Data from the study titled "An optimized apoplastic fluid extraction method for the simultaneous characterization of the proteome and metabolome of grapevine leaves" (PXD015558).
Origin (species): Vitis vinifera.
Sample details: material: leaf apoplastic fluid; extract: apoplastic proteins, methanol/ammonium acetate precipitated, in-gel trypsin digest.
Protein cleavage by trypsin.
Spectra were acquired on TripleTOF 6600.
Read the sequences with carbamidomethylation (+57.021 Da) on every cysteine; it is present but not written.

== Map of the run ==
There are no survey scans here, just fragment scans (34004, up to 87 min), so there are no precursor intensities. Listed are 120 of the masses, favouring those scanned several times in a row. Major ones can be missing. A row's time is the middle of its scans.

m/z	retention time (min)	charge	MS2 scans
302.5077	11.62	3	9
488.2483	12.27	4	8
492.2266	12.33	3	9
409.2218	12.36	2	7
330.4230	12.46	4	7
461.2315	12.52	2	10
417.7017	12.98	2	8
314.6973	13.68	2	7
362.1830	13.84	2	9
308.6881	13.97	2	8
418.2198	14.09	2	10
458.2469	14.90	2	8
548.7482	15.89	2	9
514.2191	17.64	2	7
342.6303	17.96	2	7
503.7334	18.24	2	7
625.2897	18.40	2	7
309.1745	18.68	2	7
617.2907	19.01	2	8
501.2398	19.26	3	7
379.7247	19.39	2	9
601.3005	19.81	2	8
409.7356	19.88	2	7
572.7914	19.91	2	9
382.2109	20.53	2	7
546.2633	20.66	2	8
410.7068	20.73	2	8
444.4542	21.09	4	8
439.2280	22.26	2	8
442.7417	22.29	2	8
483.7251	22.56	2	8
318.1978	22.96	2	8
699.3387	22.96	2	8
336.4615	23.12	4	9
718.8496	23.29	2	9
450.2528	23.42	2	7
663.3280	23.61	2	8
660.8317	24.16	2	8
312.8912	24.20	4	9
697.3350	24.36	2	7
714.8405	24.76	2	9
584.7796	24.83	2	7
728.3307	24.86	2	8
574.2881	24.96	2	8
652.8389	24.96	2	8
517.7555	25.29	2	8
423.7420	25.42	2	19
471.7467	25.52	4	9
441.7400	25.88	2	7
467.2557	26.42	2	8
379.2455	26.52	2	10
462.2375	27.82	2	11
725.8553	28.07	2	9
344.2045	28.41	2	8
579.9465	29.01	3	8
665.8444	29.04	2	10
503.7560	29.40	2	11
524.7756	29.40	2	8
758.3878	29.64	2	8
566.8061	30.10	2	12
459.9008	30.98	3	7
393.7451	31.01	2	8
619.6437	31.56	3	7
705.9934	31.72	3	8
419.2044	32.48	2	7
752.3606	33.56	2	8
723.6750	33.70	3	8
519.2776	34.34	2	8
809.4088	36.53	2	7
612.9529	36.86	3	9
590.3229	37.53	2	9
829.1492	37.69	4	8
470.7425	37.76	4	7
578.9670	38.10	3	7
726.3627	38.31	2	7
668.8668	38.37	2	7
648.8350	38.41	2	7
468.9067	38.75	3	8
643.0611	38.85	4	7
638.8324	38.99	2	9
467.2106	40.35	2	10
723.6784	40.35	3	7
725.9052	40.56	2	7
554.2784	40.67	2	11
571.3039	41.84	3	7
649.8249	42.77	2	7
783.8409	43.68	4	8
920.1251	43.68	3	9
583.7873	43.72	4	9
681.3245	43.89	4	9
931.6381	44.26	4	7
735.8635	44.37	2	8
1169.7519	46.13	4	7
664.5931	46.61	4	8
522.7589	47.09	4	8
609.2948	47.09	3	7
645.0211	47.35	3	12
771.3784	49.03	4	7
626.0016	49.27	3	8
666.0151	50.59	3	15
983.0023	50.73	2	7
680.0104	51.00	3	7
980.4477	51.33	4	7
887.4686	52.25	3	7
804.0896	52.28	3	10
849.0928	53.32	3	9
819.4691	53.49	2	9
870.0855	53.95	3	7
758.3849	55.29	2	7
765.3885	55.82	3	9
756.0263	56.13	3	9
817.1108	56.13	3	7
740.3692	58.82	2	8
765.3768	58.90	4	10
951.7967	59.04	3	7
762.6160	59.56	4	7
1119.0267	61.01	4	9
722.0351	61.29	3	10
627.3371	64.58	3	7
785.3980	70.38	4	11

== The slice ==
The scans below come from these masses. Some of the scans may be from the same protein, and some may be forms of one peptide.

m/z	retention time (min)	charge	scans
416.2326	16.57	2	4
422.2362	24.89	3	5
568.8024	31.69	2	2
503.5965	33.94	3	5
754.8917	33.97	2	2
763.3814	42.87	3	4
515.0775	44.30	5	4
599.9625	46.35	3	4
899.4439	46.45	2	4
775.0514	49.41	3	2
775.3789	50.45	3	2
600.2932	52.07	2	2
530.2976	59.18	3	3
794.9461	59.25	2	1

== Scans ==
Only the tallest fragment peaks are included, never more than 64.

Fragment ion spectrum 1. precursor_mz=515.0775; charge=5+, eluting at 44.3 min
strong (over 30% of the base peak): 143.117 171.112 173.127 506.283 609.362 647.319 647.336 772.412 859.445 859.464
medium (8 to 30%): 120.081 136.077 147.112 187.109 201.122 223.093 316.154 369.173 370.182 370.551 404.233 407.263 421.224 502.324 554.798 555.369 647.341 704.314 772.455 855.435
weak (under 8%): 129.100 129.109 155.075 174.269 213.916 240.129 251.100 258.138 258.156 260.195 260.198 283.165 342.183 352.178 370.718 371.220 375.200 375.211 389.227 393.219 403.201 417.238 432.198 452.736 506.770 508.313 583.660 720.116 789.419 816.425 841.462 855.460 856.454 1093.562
Interpretation: SLDVITHHIYNLGPGVDTHLIEK
Posterior probability: 0.90
From: Heparanase-like protein 3 (VITISV_038549, A5C7G0)
Peak assignments: 506.283 y9++ | 772.412 b14-NH3++ | 647.336 b11++ | 173.127 a2+ | 554.798 y10++ | 147.112 y1+ | 136.077 Y immonium | 201.122 b2+ | 316.154 b3+ | 369.173 PGVD internal | 502.324 y4+ | 129.100 y1-H2O+ | 258.138 y2-H2O+ | 855.460 y7+ | 856.454 y7+ isotope | 370.718 y6++ | 371.220 y3-H2O+ | 389.227 y3+

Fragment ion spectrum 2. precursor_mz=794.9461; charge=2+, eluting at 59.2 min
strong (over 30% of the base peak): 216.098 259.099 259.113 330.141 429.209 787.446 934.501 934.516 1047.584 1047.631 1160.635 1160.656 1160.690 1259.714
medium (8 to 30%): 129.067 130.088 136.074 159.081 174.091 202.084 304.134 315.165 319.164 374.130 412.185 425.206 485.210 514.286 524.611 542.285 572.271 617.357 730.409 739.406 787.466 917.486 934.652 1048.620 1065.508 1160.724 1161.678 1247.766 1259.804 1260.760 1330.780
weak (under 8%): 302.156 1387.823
Interpretation: NSGAVIIFGLNALSGR
Posterior probability: 0.99
From: Heparanase-like protein 3 (VITISV_038549, A5C7G0)
Peak assignments: 934.516 y9+ | 330.141 b4+ | 1160.690 y11+ | 1047.584 y10+ | 259.099 b3+ | 787.446 y8+ | 216.098 SGA internal | 429.209 b5+ | 1259.714 y12+ | 202.084 b2+ | 315.165 SGAV internal | 412.185 b5-NH3+ | 1330.780 y13+ | 129.067 GA internal | 174.091 a2+ | 319.164 y3+ | 542.285 b6+ | 617.357 y6+ | 730.409 y7+ | 917.486 y9-NH3+ | 1161.678 y11+ isotope | 302.156 y3-NH3+ | 1387.823 y14+

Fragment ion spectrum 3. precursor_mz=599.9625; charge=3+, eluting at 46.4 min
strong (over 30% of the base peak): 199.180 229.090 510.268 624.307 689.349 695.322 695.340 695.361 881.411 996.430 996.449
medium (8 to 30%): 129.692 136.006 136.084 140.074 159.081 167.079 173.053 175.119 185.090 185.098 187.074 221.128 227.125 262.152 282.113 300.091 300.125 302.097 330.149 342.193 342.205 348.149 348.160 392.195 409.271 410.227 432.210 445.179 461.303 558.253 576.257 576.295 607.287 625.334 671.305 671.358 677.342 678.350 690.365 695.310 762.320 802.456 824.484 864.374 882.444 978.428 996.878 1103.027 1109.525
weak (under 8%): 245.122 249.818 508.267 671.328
Interpretation: ILDPSYLDGEANTFSR
Posterior probability: 0.99
From: Heparanase-like protein 3 (VITISV_038549, A5C7G0)
Peak assignments: 996.430 y9+ | 624.307 y5+ | 695.340 y6+ | 881.411 y8+ | 199.180 a2+ | 689.349 b6+ | 510.268 y4+ | 978.428 y9-H2O+ | 282.113 DPS-H2O internal | 330.149 PSY-H2O internal | 864.374 y8-NH3+ | 342.205 b3+ | 392.195 y3-NH3+ | 607.287 y5-NH3+ | 671.305 y12-H2O++ | 1109.525 y10+ | 175.119 y1+ | 262.152 y2+ | 300.125 DPS internal | 302.097 DGE internal | 348.160 PSY internal | 432.210 y8-H2O++ | 677.342 y6-H2O+ | 802.456 b7+ | 245.122 y2-NH3+ | 508.267 b5-H2O+ | 671.328 b6-H2O+

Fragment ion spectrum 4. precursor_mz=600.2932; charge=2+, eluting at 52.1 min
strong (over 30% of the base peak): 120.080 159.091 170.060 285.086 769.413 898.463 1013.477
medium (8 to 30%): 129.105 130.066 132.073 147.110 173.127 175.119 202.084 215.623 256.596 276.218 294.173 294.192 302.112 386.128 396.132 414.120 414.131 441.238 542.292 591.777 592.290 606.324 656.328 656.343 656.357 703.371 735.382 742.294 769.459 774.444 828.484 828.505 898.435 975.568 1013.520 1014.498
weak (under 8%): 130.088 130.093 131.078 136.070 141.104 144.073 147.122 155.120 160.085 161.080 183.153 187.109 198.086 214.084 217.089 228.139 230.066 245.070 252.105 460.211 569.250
Interpretation: WDELNTFFK
Posterior probability: 0.99
From: Heparanase-like protein 3 (VITISV_038549, A5C7G0)
Peak assignments: 159.091 W immonium | 769.413 y6+ | 1013.477 y8+ | 898.463 y7+ | 120.080 F immonium | 591.777 p-NH3++ | 656.343 y5+ | 302.112 b2+ | 542.292 y4+ | 147.110 y1+ | 294.173 y2+ | 441.238 y3+ | 742.294 b6-NH3+ | 1014.498 y8+ isotope | 130.088 y1-NH3+ | 245.070 DE internal

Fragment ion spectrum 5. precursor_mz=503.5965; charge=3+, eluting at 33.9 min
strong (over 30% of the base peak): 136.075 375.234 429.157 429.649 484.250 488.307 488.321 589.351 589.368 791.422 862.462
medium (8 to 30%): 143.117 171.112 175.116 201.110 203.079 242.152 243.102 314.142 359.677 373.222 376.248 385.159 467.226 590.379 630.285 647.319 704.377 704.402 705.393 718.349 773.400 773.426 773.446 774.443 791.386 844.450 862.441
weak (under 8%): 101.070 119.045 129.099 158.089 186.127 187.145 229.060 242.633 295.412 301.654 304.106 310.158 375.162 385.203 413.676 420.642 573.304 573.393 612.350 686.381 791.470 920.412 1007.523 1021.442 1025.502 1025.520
Interpretation: VAANQYASDTISLR
Posterior probability: 0.99
From: Heparanase-like protein 3 (VITISV_038549, A5C7G0)
Peak assignments: 791.422 y7+ | 136.075 Y immonium | 375.234 y3+ | 484.250 b5+ | 589.368 y5+ | 862.462 y8+ | 488.321 y4+ | 171.112 b2+ | 647.319 b6+ | 704.402 y6+ | 844.450 y8-H2O+ | 143.117 a2+ | 175.116 y1+ | 705.393 y6+ isotope | 242.152 b3+ | 630.285 b6-NH3+ | 314.142 ANQ internal | 467.226 b5-NH3+ | 773.426 y7-H2O+ | 718.349 b7+ | 590.379 y5+ isotope | 686.381 y6-H2O+ | 1007.523 y9-H2O+ | 1025.520 y9+ | 920.412 b9+ | 158.089 y1-NH3+ | 1021.442 b10+ | 101.070 Q immonium

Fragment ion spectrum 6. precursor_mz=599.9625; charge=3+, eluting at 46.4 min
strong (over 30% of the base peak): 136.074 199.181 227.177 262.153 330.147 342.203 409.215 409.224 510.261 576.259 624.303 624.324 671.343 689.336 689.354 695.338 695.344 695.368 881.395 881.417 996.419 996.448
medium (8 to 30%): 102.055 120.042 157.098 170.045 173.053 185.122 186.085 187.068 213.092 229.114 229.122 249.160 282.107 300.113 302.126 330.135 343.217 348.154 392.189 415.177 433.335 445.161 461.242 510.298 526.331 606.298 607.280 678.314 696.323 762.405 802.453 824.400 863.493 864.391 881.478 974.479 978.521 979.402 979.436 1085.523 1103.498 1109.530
Same precursor as scan 3 and at about the same time. Recurring here: that scan's b7+, y2+, y4+, y5+, y6+, y8+, y9+ and y10+.
Interpretation: ILDPSYLDGEANTFSR
Posterior probability: 0.99
From: Heparanase-like protein 3 (VITISV_038549, A5C7G0)
Peak assignments: 695.344 y6+ | 624.303 y5+ | 199.181 a2+ | 136.074 Y immonium | 881.417 y8+ | 996.448 y9+ | 689.354 b6+ | 342.203 b3+ | 671.343 b6-H2O+ | 262.153 y2+ | 409.215 y3+ | 510.261 y4+ | 227.177 b2+ | 330.147 PSY-H2O internal | 348.154 PSY internal | 461.242 PSYL internal | 864.391 y8-NH3+ | 606.298 y5-H2O+ | 607.280 y5-NH3+ | 1109.530 y10+ | 979.402 y9-NH3+ | 678.314 y6-NH3+ | 974.479 b9+ | 102.055 E immonium | 392.189 y3-NH3+ | 229.122 LD internal | 802.453 b7+ | 824.400 y7+ | 1085.523 b10-H2O+ | 1103.498 b10+ | 213.092 DP internal | 173.053 DG internal | 186.085 AN internal

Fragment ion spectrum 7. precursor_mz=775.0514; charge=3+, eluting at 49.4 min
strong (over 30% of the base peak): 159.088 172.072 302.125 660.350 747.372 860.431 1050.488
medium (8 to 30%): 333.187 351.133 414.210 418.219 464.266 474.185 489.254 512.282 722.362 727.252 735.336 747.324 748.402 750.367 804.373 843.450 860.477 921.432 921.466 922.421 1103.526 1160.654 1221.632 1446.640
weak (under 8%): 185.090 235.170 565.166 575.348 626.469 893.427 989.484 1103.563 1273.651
Interpretation: KGYDISAWELGNELSGNGVGTR
Posterior probability: 0.90
From: Heparanase-like protein 3 (VITISV_038549, A5C7G0)
Peak assignments: 747.372 y8+ | 1050.488 b9+ | 172.072 GN internal | 660.350 y7+ | 333.187 y3+ | 843.450 y9-NH3+ | 860.477 y9+ | 921.432 b8+ | 921.466 y18-H2O++ | 922.421 b8+ isotope | 1103.526 y11+ | 1446.640 b13-NH3+ | 989.484 y10+ | 1273.651 y13+

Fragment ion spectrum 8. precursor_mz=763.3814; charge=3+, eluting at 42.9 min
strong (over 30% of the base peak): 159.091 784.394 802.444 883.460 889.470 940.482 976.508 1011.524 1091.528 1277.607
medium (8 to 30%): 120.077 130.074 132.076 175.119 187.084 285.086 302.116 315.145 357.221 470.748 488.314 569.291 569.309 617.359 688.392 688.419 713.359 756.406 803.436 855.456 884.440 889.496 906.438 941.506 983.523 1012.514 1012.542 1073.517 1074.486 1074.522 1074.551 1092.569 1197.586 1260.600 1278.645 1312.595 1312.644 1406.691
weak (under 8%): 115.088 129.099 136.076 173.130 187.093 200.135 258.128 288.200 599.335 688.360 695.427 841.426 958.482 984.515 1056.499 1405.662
Interpretation: SIRPDGSAVGAWDSSNAESLIR
Posterior probability: 0.99
From: Heparanase-like protein 3 (VITISV_038549, A5C7G0)
Peak assignments: 159.091 W immonium | 1091.528 y10+ | 1011.524 b11+ | 976.508 y9+ | 784.394 b8+ | 889.470 y8+ | 1277.607 y11+ | 883.460 b9+ | 940.482 b10+ | 802.444 y7+ | 688.392 y6+ | 983.523 a11+ | 488.314 y4+ | 617.359 y5+ | 569.309 b5+ | 1012.514 b11+ isotope | 1312.644 b13+ | 302.116 WD internal | 1012.542 b11+ isotope | 803.436 y7+ isotope | 855.456 a9+ | 1197.586 b12+ | 470.748 b10++ | 756.406 a8+ | 175.119 y1+ | 315.145 GAW internal | 357.221 b3+ | 713.359 b7+ | 1073.517 y10-H2O+ | 1074.522 y10-NH3+ | 1092.569 y21-NH3++ | 1260.600 y11-NH3+ | 288.200 y2+ | 599.335 y5-H2O+ | 958.482 y9-H2O+ | 984.515 a11+ isotope | 1405.662 y13+ | 173.130 a2+

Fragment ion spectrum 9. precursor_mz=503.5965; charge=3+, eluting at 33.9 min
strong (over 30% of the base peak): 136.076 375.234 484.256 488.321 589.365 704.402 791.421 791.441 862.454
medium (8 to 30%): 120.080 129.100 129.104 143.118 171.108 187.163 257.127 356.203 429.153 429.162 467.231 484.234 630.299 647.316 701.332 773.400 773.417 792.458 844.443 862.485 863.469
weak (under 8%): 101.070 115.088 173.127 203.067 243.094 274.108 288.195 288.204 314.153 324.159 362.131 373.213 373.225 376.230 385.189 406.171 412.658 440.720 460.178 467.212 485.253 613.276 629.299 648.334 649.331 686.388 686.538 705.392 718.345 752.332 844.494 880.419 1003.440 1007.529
Same precursor as scan 5 and at about the same time. The peaks in common include that scan's b6+, b7+, y3+, y4+, y5+, y6+, y7+ and y8+.
Interpretation: VAANQYASDTISLR
Posterior probability: 0.99
From: Heparanase-like protein 3 (VITISV_038549, A5C7G0)
Peak assignments: 136.076 Y immonium | 375.234 y3+ | 791.421 y7+ | 589.365 y5+ | 484.256 b5+ | 862.454 y8+ | 488.321 y4+ | 704.402 y6+ | 143.118 a2+ | 647.316 b6+ | 773.417 y7-H2O+ | 171.108 b2+ | 844.443 y8-H2O+ | 467.231 b5-NH3+ | 863.469 y8+ isotope | 356.203 b4+ | 630.299 b6-NH3+ | 257.127 AAN internal | 701.332 b7-NH3+ | 101.070 Q immonium | 385.189 AANQ internal | 485.253 b5+ isotope | 1007.529 y9-H2O+ | 274.108 ASD internal | 203.067 SD internal | 288.204 y2+ | 406.171 NQY internal | 629.299 b6-H2O+ | 686.388 y6-H2O+ | 718.345 b7+ | 1003.440 b10-H2O+

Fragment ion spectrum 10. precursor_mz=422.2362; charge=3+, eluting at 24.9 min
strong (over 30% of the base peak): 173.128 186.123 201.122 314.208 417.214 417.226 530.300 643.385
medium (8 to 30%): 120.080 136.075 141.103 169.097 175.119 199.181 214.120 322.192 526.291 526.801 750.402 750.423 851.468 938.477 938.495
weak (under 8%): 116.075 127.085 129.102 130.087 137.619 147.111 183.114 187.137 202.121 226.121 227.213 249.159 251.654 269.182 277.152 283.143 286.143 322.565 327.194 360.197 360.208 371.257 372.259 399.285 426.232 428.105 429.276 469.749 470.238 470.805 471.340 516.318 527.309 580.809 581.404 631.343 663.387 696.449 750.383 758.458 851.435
Interpretation: NVLSTSFSGPKK
Posterior probability: 0.99
From: Heparanase-like protein 3 (VITISV_038549, A5C7G0)
Peak assignments: 417.226 y8-H2O++ | 186.123 a2+ | 526.291 y10++ | 214.120 b2+ | 120.080 F immonium | 526.801 y10++ isotope | 750.423 y7+ | 938.495 y9+ | 851.468 y8+ | 516.318 y5+ | 129.102 y1-H2O+ | 147.111 y1+ | 429.276 y4+ | 663.387 y6+ | 130.087 y1-NH3+ | 327.194 b3+ | 372.259 y3+ | 426.232 y8++ | 469.749 y9++ | 527.309 y10++ 2nd isotope

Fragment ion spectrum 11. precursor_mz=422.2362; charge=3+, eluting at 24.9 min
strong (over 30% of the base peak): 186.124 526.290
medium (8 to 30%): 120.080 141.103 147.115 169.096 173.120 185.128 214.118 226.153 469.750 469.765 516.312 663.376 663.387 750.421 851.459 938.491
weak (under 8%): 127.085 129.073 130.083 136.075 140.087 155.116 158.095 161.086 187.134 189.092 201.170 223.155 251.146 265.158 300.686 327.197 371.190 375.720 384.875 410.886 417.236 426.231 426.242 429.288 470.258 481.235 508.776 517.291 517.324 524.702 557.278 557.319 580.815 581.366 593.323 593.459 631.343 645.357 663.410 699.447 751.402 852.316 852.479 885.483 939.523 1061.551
Same precursor as scan 10 and at about the same time. Recurring here: scan 10's y5+, y6+, y7+, y8+, y8++, y9+, y9++ and y10++.
Interpretation: NVLSTSFSGPKK
Posterior probability: 0.99
From: Heparanase-like protein 3 (VITISV_038549, A5C7G0)
Peak assignments: 186.124 a2+ | 526.290 y10++ | 214.118 b2+ | 469.750 y9++ | 750.421 y7+ | 851.459 y8+ | 516.312 y5+ | 663.387 y6+ | 938.491 y9+ | 147.115 y1+ | 226.153 PK internal | 120.080 F immonium | 470.258 y9++ isotope | 426.231 y8++ | 130.083 y1-NH3+ | 327.197 b3+ | 375.720 y7++ | 417.236 y8-H2O++ | 429.288 y4+ | 517.291 y10-H2O++ | 517.324 y5+ isotope | 645.357 y6-H2O+

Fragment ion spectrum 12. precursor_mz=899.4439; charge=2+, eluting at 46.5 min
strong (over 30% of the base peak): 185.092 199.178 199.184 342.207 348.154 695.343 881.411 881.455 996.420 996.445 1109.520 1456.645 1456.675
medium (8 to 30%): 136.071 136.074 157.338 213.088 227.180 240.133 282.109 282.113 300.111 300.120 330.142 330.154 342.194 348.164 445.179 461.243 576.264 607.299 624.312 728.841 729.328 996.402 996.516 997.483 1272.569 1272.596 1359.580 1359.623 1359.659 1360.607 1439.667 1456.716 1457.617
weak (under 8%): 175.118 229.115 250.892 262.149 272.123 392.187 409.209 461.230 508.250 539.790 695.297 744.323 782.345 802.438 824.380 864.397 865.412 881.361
Same neutral mass as scan 3, in a different charge state and at about the same time. The peaks in common include scan 3's b7+, y1+, y2+, y5+, y6+, y8+, y9+ and y10+.
Interpretation: ILDPSYLDGEANTFSR
Posterior probability: 0.99
From: Heparanase-like protein 3 (VITISV_038549, A5C7G0)
Peak assignments: 996.445 y9+ | 881.411 y8+ | 1109.520 y10+ | 1456.675 y13+ | 185.092 PS internal | 342.207 b3+ | 199.178 a2+ | 695.343 y6+ | 348.154 PSY internal | 1272.596 y11+ | 282.109 DPS-H2O internal | 1359.623 y12+ | 300.120 DPS internal | 728.841 y13++ | 136.074 Y immonium | 330.142 PSY-H2O internal | 213.088 DP internal | 227.180 b2+ | 461.243 PSYL internal | 576.264 PSYLD internal | 607.299 y5-NH3+ | 624.312 y5+ | 1360.607 y12+ isotope | 1439.667 y13-NH3+ | 175.118 y1+ | 229.115 LD internal | 262.149 y2+ | 392.187 y3-NH3+ | 409.209 y3+ | 802.438 b7+ | 824.380 y7+ | 864.397 y8-NH3+ | 865.412 y8-NH3+ isotope

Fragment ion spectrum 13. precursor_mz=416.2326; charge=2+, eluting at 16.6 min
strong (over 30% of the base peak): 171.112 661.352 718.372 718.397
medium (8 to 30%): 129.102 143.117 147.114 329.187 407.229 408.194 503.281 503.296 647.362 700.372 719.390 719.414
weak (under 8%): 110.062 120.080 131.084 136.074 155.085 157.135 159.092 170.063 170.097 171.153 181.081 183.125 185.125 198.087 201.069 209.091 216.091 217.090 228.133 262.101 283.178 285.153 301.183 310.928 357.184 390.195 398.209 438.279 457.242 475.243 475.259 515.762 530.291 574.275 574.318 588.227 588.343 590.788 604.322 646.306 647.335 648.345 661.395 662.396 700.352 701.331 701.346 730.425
Interpretation: LGGTLQDK
Posterior probability: 0.99
From: Heparanase-like protein 3 (VITISV_038549, A5C7G0)
Peak assignments: 718.372 y7+ | 661.352 y6+ | 171.112 b2+ | 143.117 a2+ | 129.102 y1-H2O+ | 503.281 y4+ | 329.187 b4+ | 700.372 y7-H2O+ | 147.114 y1+ | 407.229 p-H2O++ | 390.195 y3+ | 604.322 y5+ | 228.133 b3+ | 301.183 a4+ | 701.346 y7-NH3+

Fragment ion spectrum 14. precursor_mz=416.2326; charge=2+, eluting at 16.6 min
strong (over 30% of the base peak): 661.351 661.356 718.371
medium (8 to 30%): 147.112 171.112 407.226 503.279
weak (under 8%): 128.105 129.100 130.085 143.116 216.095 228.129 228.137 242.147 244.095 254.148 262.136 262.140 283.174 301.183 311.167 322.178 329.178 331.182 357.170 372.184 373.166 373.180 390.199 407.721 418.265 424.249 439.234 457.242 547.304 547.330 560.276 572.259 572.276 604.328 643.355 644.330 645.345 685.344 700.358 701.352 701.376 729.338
Same precursor as scan 13 and at about the same time. The peaks in common include scan 13's b3+, b4+, y1+, y3+, y4+, y5+, y6+ and y7+.
Interpretation: LGGTLQDK
Posterior probability: 0.99
From: Heparanase-like protein 3 (VITISV_038549, A5C7G0)
Peak assignments: 718.371 y7+ | 661.351 y6+ | 171.112 b2+ | 503.279 y4+ | 407.226 p-H2O++ | 147.112 y1+ | 143.116 a2+ | 700.358 y7-H2O+ | 407.721 p-NH3++ | 390.199 y3+ | 311.167 b4-H2O+ | 262.140 y2+ | 129.100 y1-H2O+ | 701.352 y7-NH3+ | 373.166 y3-NH3+ | 329.178 b4+ | 228.137 b3+ | 372.184 y3-H2O+ | 604.328 y5+ | 130.085 y1-NH3+ | 216.095 GGT internal | 643.355 y6-H2O+ | 301.183 a4+ | 644.330 y6-NH3+ | 424.249 b5-H2O+ | 242.147 LQ internal | 244.095 QD internal | 357.170 LQD internal | 331.182 y6++ | 685.344 b7+ | 322.178 y6-H2O++

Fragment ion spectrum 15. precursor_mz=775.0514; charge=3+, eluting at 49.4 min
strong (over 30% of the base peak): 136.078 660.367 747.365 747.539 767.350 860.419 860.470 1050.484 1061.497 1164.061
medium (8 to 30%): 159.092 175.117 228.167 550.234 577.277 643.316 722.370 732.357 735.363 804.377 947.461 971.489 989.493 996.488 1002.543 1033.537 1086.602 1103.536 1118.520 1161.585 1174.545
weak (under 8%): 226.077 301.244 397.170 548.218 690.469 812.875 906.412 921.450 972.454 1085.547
Same precursor as scan 7 and at about the same time. Shared peaks include scan 7's b8+, b9+, y8+, y9+, y10+ and y11+.
Interpretation: KGYDISAWELGNELSGNGVGTR
Posterior probability: 0.90
From: Heparanase-like protein 3 (VITISV_038549, A5C7G0)
Peak assignments: 747.365 y8+ | 660.367 y7+ | 136.078 Y immonium | 860.470 y9+ | 1050.484 b9+ | 159.092 W immonium | 175.117 y1+ | 577.277 b5+ | 643.316 y7-NH3+ | 732.357 b13++ | 735.363 b7+ | 971.489 y10-H2O+ | 989.493 y10+ | 1103.536 y11+ | 921.450 b8+ | 972.454 y10-NH3+ | 1085.547 y11-H2O+

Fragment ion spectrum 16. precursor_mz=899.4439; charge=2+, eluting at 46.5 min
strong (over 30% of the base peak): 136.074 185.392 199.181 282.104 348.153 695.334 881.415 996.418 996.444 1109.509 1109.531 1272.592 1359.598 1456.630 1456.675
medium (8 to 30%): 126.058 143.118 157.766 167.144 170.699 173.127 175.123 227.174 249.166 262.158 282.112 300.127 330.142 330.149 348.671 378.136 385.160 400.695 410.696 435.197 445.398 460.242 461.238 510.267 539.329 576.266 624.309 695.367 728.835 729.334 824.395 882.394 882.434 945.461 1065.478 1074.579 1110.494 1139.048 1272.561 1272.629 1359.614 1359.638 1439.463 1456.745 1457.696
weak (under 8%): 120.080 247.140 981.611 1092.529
Same precursor as scan 12 and at about the same time. Shared peaks include that scan's y7+, y8+, y9+, y10+, y11+, y12+, y13+ and y13++.
Interpretation: ILDPSYLDGEANTFSR
Posterior probability: 0.99
From: Heparanase-like protein 3 (VITISV_038549, A5C7G0)
Peak assignments: 881.415 y8+ | 996.444 y9+ | 199.181 a2+ | 1456.675 y13+ | 1109.531 y10+ | 695.334 y6+ | 348.153 PSY internal | 1272.592 y11+ | 136.074 Y immonium | 330.149 PSY-H2O internal | 1359.614 y12+ | 624.309 y5+ | 729.334 y13++ isotope | 1457.696 y13+ isotope | 175.123 y1+ | 227.174 b2+ | 461.238 PSYL internal | 728.835 y13++ | 262.158 y2+ | 510.267 y4+ | 576.266 PSYLD internal | 824.395 y7+ | 1092.529 y10-NH3+ | 120.080 F immonium

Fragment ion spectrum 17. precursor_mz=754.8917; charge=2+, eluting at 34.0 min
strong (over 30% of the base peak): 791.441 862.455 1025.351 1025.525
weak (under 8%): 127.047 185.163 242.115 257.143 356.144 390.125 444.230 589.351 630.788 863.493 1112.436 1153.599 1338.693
Interpretation: VAANQYASDTISLR
Posterior probability: 0.90
From: Heparanase-like protein 3 (VITISV_038549, A5C7G0)
Peak assignments: 862.455 y8+ | 1025.525 y9+ | 791.441 y7+ | 589.351 y5+ | 1153.599 y10+ | 1338.693 y12+

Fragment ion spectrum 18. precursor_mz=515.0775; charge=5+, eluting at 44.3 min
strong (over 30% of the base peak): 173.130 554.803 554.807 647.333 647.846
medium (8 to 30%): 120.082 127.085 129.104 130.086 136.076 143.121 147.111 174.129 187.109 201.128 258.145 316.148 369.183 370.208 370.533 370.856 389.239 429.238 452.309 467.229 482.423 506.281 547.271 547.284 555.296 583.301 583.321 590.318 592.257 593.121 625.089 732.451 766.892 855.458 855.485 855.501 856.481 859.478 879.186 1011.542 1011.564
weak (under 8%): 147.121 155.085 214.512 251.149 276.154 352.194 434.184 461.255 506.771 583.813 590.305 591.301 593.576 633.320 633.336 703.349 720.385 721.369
The same precursor as scan 1 and at about the same time. Shared peaks include that scan's b2+, b3+, b11++, y1+, y7+, y9++ and y10++.
Interpretation: SLDVITHHIYNLGPGVDTHLIEK
Posterior probability: 0.99
From: Heparanase-like protein 3 (VITISV_038549, A5C7G0)
Peak assignments: 173.130 a2+ | 647.333 b11++ | 554.803 y10++ | 316.148 b3+ | 555.296 y10++ isotope | 147.111 y1+ | 129.104 y1-H2O+ | 369.183 PGVD internal | 370.208 y10+++ | 136.076 Y immonium | 201.128 b2+ | 258.145 y2-H2O+ | 389.239 y3+ | 1011.542 y9+ | 127.085 GP-CO internal | 130.086 y1-NH3+ | 429.238 DVIT internal | 467.229 DTHL internal | 506.281 y9++ | 583.321 y11++ | 855.458 y7+ | 155.085 GP internal | 251.149 HI internal | 276.154 y2+ | 352.194 ITH internal | 583.813 y11++ isotope | 590.305 b10++

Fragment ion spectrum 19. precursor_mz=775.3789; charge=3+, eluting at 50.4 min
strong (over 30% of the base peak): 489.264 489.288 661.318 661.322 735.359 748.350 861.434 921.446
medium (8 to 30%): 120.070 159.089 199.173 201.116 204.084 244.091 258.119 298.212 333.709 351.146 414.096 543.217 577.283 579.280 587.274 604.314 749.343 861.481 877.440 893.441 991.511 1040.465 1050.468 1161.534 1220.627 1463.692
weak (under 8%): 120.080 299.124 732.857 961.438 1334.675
Against scan 7, this peptide measures about 0.98 Da heavier. The peaks in common include scan 7's b8+ and b9+. Shifted by that mass: scan 7's y7+ to 661.322, y8+ to 748.350.
Interpretation: KGYDISAWELGNELSGN[+0.9840]GVGTR
Posterior probability: 0.98
From: Heparanase-like protein 3 (VITISV_038549, A5C7G0)
Peak assignments: 748.350 y8+ | 489.288 y5+ | 661.322 y7+ | 735.359 b7+ | 861.434 y9+ | 921.446 b8+ | 749.343 y8+ isotope | 1050.468 b9+ | 1161.534 y12+ | 159.089 W immonium | 244.091 NE internal | 258.119 AW internal | 577.283 b5+ | 587.274 y6-NH3+ | 604.314 y6+ | 893.441 a8+ | 1220.627 b11+ | 1463.692 b13+ | 1334.675 b12+

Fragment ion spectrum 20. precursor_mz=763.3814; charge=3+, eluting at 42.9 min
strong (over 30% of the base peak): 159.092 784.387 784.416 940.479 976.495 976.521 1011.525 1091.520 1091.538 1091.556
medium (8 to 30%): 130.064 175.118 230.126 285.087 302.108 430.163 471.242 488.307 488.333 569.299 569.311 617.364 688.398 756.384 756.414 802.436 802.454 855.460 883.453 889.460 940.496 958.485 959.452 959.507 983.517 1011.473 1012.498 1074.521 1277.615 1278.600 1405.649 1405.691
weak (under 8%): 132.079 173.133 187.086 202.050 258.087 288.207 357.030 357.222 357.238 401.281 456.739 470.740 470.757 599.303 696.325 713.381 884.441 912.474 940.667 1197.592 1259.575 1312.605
The same precursor as scan 8 and at about the same time. The peaks in common include scan 8's y5+, y6+, y7+, y8+, y9+, y10+, y11+ and y13+.
Interpretation: SIRPDGSAVGAWDSSNAESLIR
Posterior probability: 0.99
From: Heparanase-like protein 3 (VITISV_038549, A5C7G0)
Peak assignments: 159.092 W immonium | 1011.525 b11+ | 1091.538 y10+ | 976.495 y9+ | 784.387 b8+ | 940.479 b10+ | 784.416 y7-H2O+ | 1277.615 y11+ | 617.364 y5+ | 889.460 y8+ | 883.453 b9+ | 488.307 y4+ | 688.398 y6+ | 802.436 y7+ | 175.118 y1+ | 983.517 a11+ | 855.460 a9+ | 302.108 WD internal | 756.384 a8+ | 569.299 b5+ | 1405.691 y13+ | 430.163 GAWD internal | 1278.600 y11+ isotope | 958.485 y9-H2O+ | 959.452 y9-NH3+ | 1074.521 y10-NH3+ | 173.133 a2+ | 401.281 y3+ | 470.740 b10++ | 599.303 b12++ | 696.325 b7-NH3+ | 912.474 a10+ | 1197.592 b12+ | 1259.575 y11-H2O+ | 1312.605 b13+ | 288.207 y2+ | 357.222 b3+

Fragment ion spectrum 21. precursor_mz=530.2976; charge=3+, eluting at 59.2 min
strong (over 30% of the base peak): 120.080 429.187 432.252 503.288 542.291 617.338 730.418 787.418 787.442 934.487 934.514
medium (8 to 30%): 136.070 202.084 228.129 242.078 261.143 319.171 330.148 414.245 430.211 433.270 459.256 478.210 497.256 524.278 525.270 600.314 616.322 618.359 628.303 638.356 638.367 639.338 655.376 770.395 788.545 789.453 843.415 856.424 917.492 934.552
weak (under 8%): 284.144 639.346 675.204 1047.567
The same neutral mass as scan 2, at another charge and at about the same time. Shared peaks include that scan's b2+, b4+, b6+, y3+, y7+, y8+, y9+ and y10+.
Interpretation: NSGAVIIFGLNALSGR
Posterior probability: 0.99
From: Heparanase-like protein 3 (VITISV_038549, A5C7G0)
Peak assignments: 432.252 y4+ | 617.338 y6+ | 787.442 y8+ | 503.288 y5+ | 120.080 F immonium | 934.514 y9+ | 542.291 b6+ | 730.418 y7+ | 319.171 y3+ | 525.270 b6-NH3+ | 655.376 b7+ | 770.395 y8-NH3+ | 202.084 b2+ | 228.129 LN internal | 242.078 b3-NH3+ | 330.148 b4+ | 414.245 y4-H2O+ | 459.256 y9-NH3++ | 524.278 p-H2O+++ | 600.314 y6-NH3+ | 638.356 b7-NH3+ | 917.492 y9-NH3+ | 1047.567 y10+

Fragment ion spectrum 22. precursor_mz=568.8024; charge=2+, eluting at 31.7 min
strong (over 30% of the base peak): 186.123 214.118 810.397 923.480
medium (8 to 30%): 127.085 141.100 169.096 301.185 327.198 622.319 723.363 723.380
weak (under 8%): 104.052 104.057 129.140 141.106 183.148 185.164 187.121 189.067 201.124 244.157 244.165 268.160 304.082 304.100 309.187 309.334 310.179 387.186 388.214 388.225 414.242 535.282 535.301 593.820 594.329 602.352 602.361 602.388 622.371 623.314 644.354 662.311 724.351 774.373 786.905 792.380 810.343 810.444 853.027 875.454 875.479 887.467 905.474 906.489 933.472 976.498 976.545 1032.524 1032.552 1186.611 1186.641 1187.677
Against scan 10, the neutral mass is about 128.10 Da lighter. The peaks in common include that scan's b2+ and b3+. Shifted by that mass: that scan's y3+ to 244.165 (y2+ here), y4+ to 301.185 (y3+ here), y5+ to 388.214 (y4+ here), y6+ to 535.282 (y5+ here), y7+ to 622.319 (y6+ here).
Interpretation: NVLSTSFSGPK
Posterior probability: 0.99
From: Heparanase-like protein 3 (VITISV_038549, A5C7G0)
Peak assignments: 186.123 a2+ | 923.480 y9+ | 214.118 b2+ | 810.397 y8+ | 723.363 y7+ | 327.198 b3+ | 301.185 y3+ | 622.319 y6+ | 244.165 y2+ | 388.214 y4+ | 535.282 y5+ | 905.474 y9-H2O+ | 201.124 LS internal | 623.314 y6+ isotope | 792.380 y8-H2O+ | 309.187 b3-H2O+ | 310.179 b3-NH3+ | 906.489 y9-H2O+ isotope

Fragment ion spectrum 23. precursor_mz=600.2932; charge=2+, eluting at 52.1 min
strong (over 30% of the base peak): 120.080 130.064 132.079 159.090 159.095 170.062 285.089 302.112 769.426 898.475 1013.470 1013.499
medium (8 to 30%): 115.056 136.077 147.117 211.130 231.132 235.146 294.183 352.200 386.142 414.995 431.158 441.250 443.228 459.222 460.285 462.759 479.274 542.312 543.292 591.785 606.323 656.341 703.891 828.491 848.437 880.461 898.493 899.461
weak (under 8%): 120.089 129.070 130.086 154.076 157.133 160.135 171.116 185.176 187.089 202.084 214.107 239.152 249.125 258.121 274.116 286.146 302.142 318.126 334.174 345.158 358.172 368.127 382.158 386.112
The same precursor as scan 4 and at about the same time. Recurring here: that scan's b2+, y3+, y5+, y6+, y7+ and y8+.
Interpretation: WDELNTFFK
Posterior probability: 0.99
From: Heparanase-like protein 3 (VITISV_038549, A5C7G0)
Peak assignments: 159.090 W immonium | 1013.499 y8+ | 120.080 F immonium | 302.112 b2+ | 898.475 y7+ | 769.426 y6+ | 294.183 y2+ | 656.341 y5+ | 441.250 y3+ | 591.785 p-NH3++ | 147.117 y1+ | 431.158 b3+ | 880.461 y7-H2O+ | 130.086 y1-NH3+ | 274.116 a2+

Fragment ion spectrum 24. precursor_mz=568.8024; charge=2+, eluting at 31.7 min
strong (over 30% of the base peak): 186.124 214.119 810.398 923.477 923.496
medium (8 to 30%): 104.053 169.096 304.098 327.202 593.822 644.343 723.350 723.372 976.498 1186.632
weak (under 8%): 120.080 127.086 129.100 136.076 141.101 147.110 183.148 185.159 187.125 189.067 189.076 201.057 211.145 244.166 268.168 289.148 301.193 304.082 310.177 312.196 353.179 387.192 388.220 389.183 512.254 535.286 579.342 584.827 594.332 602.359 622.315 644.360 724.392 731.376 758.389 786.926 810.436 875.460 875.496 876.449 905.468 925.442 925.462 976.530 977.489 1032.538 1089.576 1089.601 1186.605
Same precursor as scan 22 and at about the same time. The peaks in common include that scan's b3+, y2+, y4+, y5+, y6+, y7+, y8+ and y9+.
Interpretation: NVLSTSFSGPK
Posterior probability: 0.99
From: Heparanase-like protein 3 (VITISV_038549, A5C7G0)
Peak assignments: 186.124 a2+ | 923.477 y9+ | 810.398 y8+ | 214.119 b2+ | 327.202 b3+ | 723.372 y7+ | 622.315 y6+ | 244.166 y2+ | 120.080 F immonium | 187.125 a2+ isotope | 388.220 y4+ | 389.183 FSGP internal | 905.468 y9-H2O+ | 535.286 y5+ | 129.100 y1-H2O+ | 310.177 b3-NH3+ | 353.179 y7-H2O++ | 731.376 b7-H2O+ | 147.110 y1+

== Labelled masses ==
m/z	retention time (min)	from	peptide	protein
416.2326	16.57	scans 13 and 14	LGGTLQDK	Heparanase-like protein 3 (A5C7G0)
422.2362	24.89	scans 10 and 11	NVLSTSFSGPKK	Heparanase-like protein 3 (A5C7G0)
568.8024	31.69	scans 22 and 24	NVLSTSFSGPK	Heparanase-like protein 3 (A5C7G0)
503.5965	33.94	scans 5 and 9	VAANQYASDTISLR	Heparanase-like protein 3 (A5C7G0)
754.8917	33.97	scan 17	VAANQYASDTISLR	Heparanase-like protein 3 (A5C7G0)
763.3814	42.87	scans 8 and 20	SIRPDGSAVGAWDSSNAESLIR	Heparanase-like protein 3 (A5C7G0)
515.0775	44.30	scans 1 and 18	SLDVITHHIYNLGPGVDTHLIEK	Heparanase-like protein 3 (A5C7G0)
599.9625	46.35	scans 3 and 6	ILDPSYLDGEANTFSR	Heparanase-like protein 3 (A5C7G0)
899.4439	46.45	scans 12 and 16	ILDPSYLDGEANTFSR	Heparanase-like protein 3 (A5C7G0)
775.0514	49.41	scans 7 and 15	KGYDISAWELGNELSGNGVGTR	Heparanase-like protein 3 (A5C7G0)
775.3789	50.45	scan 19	KGYDISAWELGNELSGN[+0.9840]GVGTR	Heparanase-like protein 3 (A5C7G0)
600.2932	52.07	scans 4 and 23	WDELNTFFK	Heparanase-like protein 3 (A5C7G0)
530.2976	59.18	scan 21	NSGAVIIFGLNALSGR	Heparanase-like protein 3 (A5C7G0)
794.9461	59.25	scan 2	NSGAVIIFGLNALSGR	Heparanase-like protein 3 (A5C7G0)

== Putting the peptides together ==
- Scans 1, 2, 3, 4, 5, 6, 7, 8, 9, 10, 11, 12, 13, 14, 15, 16, 17, 18, 19, 20, 21, 22, 23 and 24: 10 peptides of Heparanase-like protein 3 (VITISV_038549, A5C7G0). These scans cover residues 103-110, 145-191, 196-231, 269-307 and 399-410 of its 636 residues.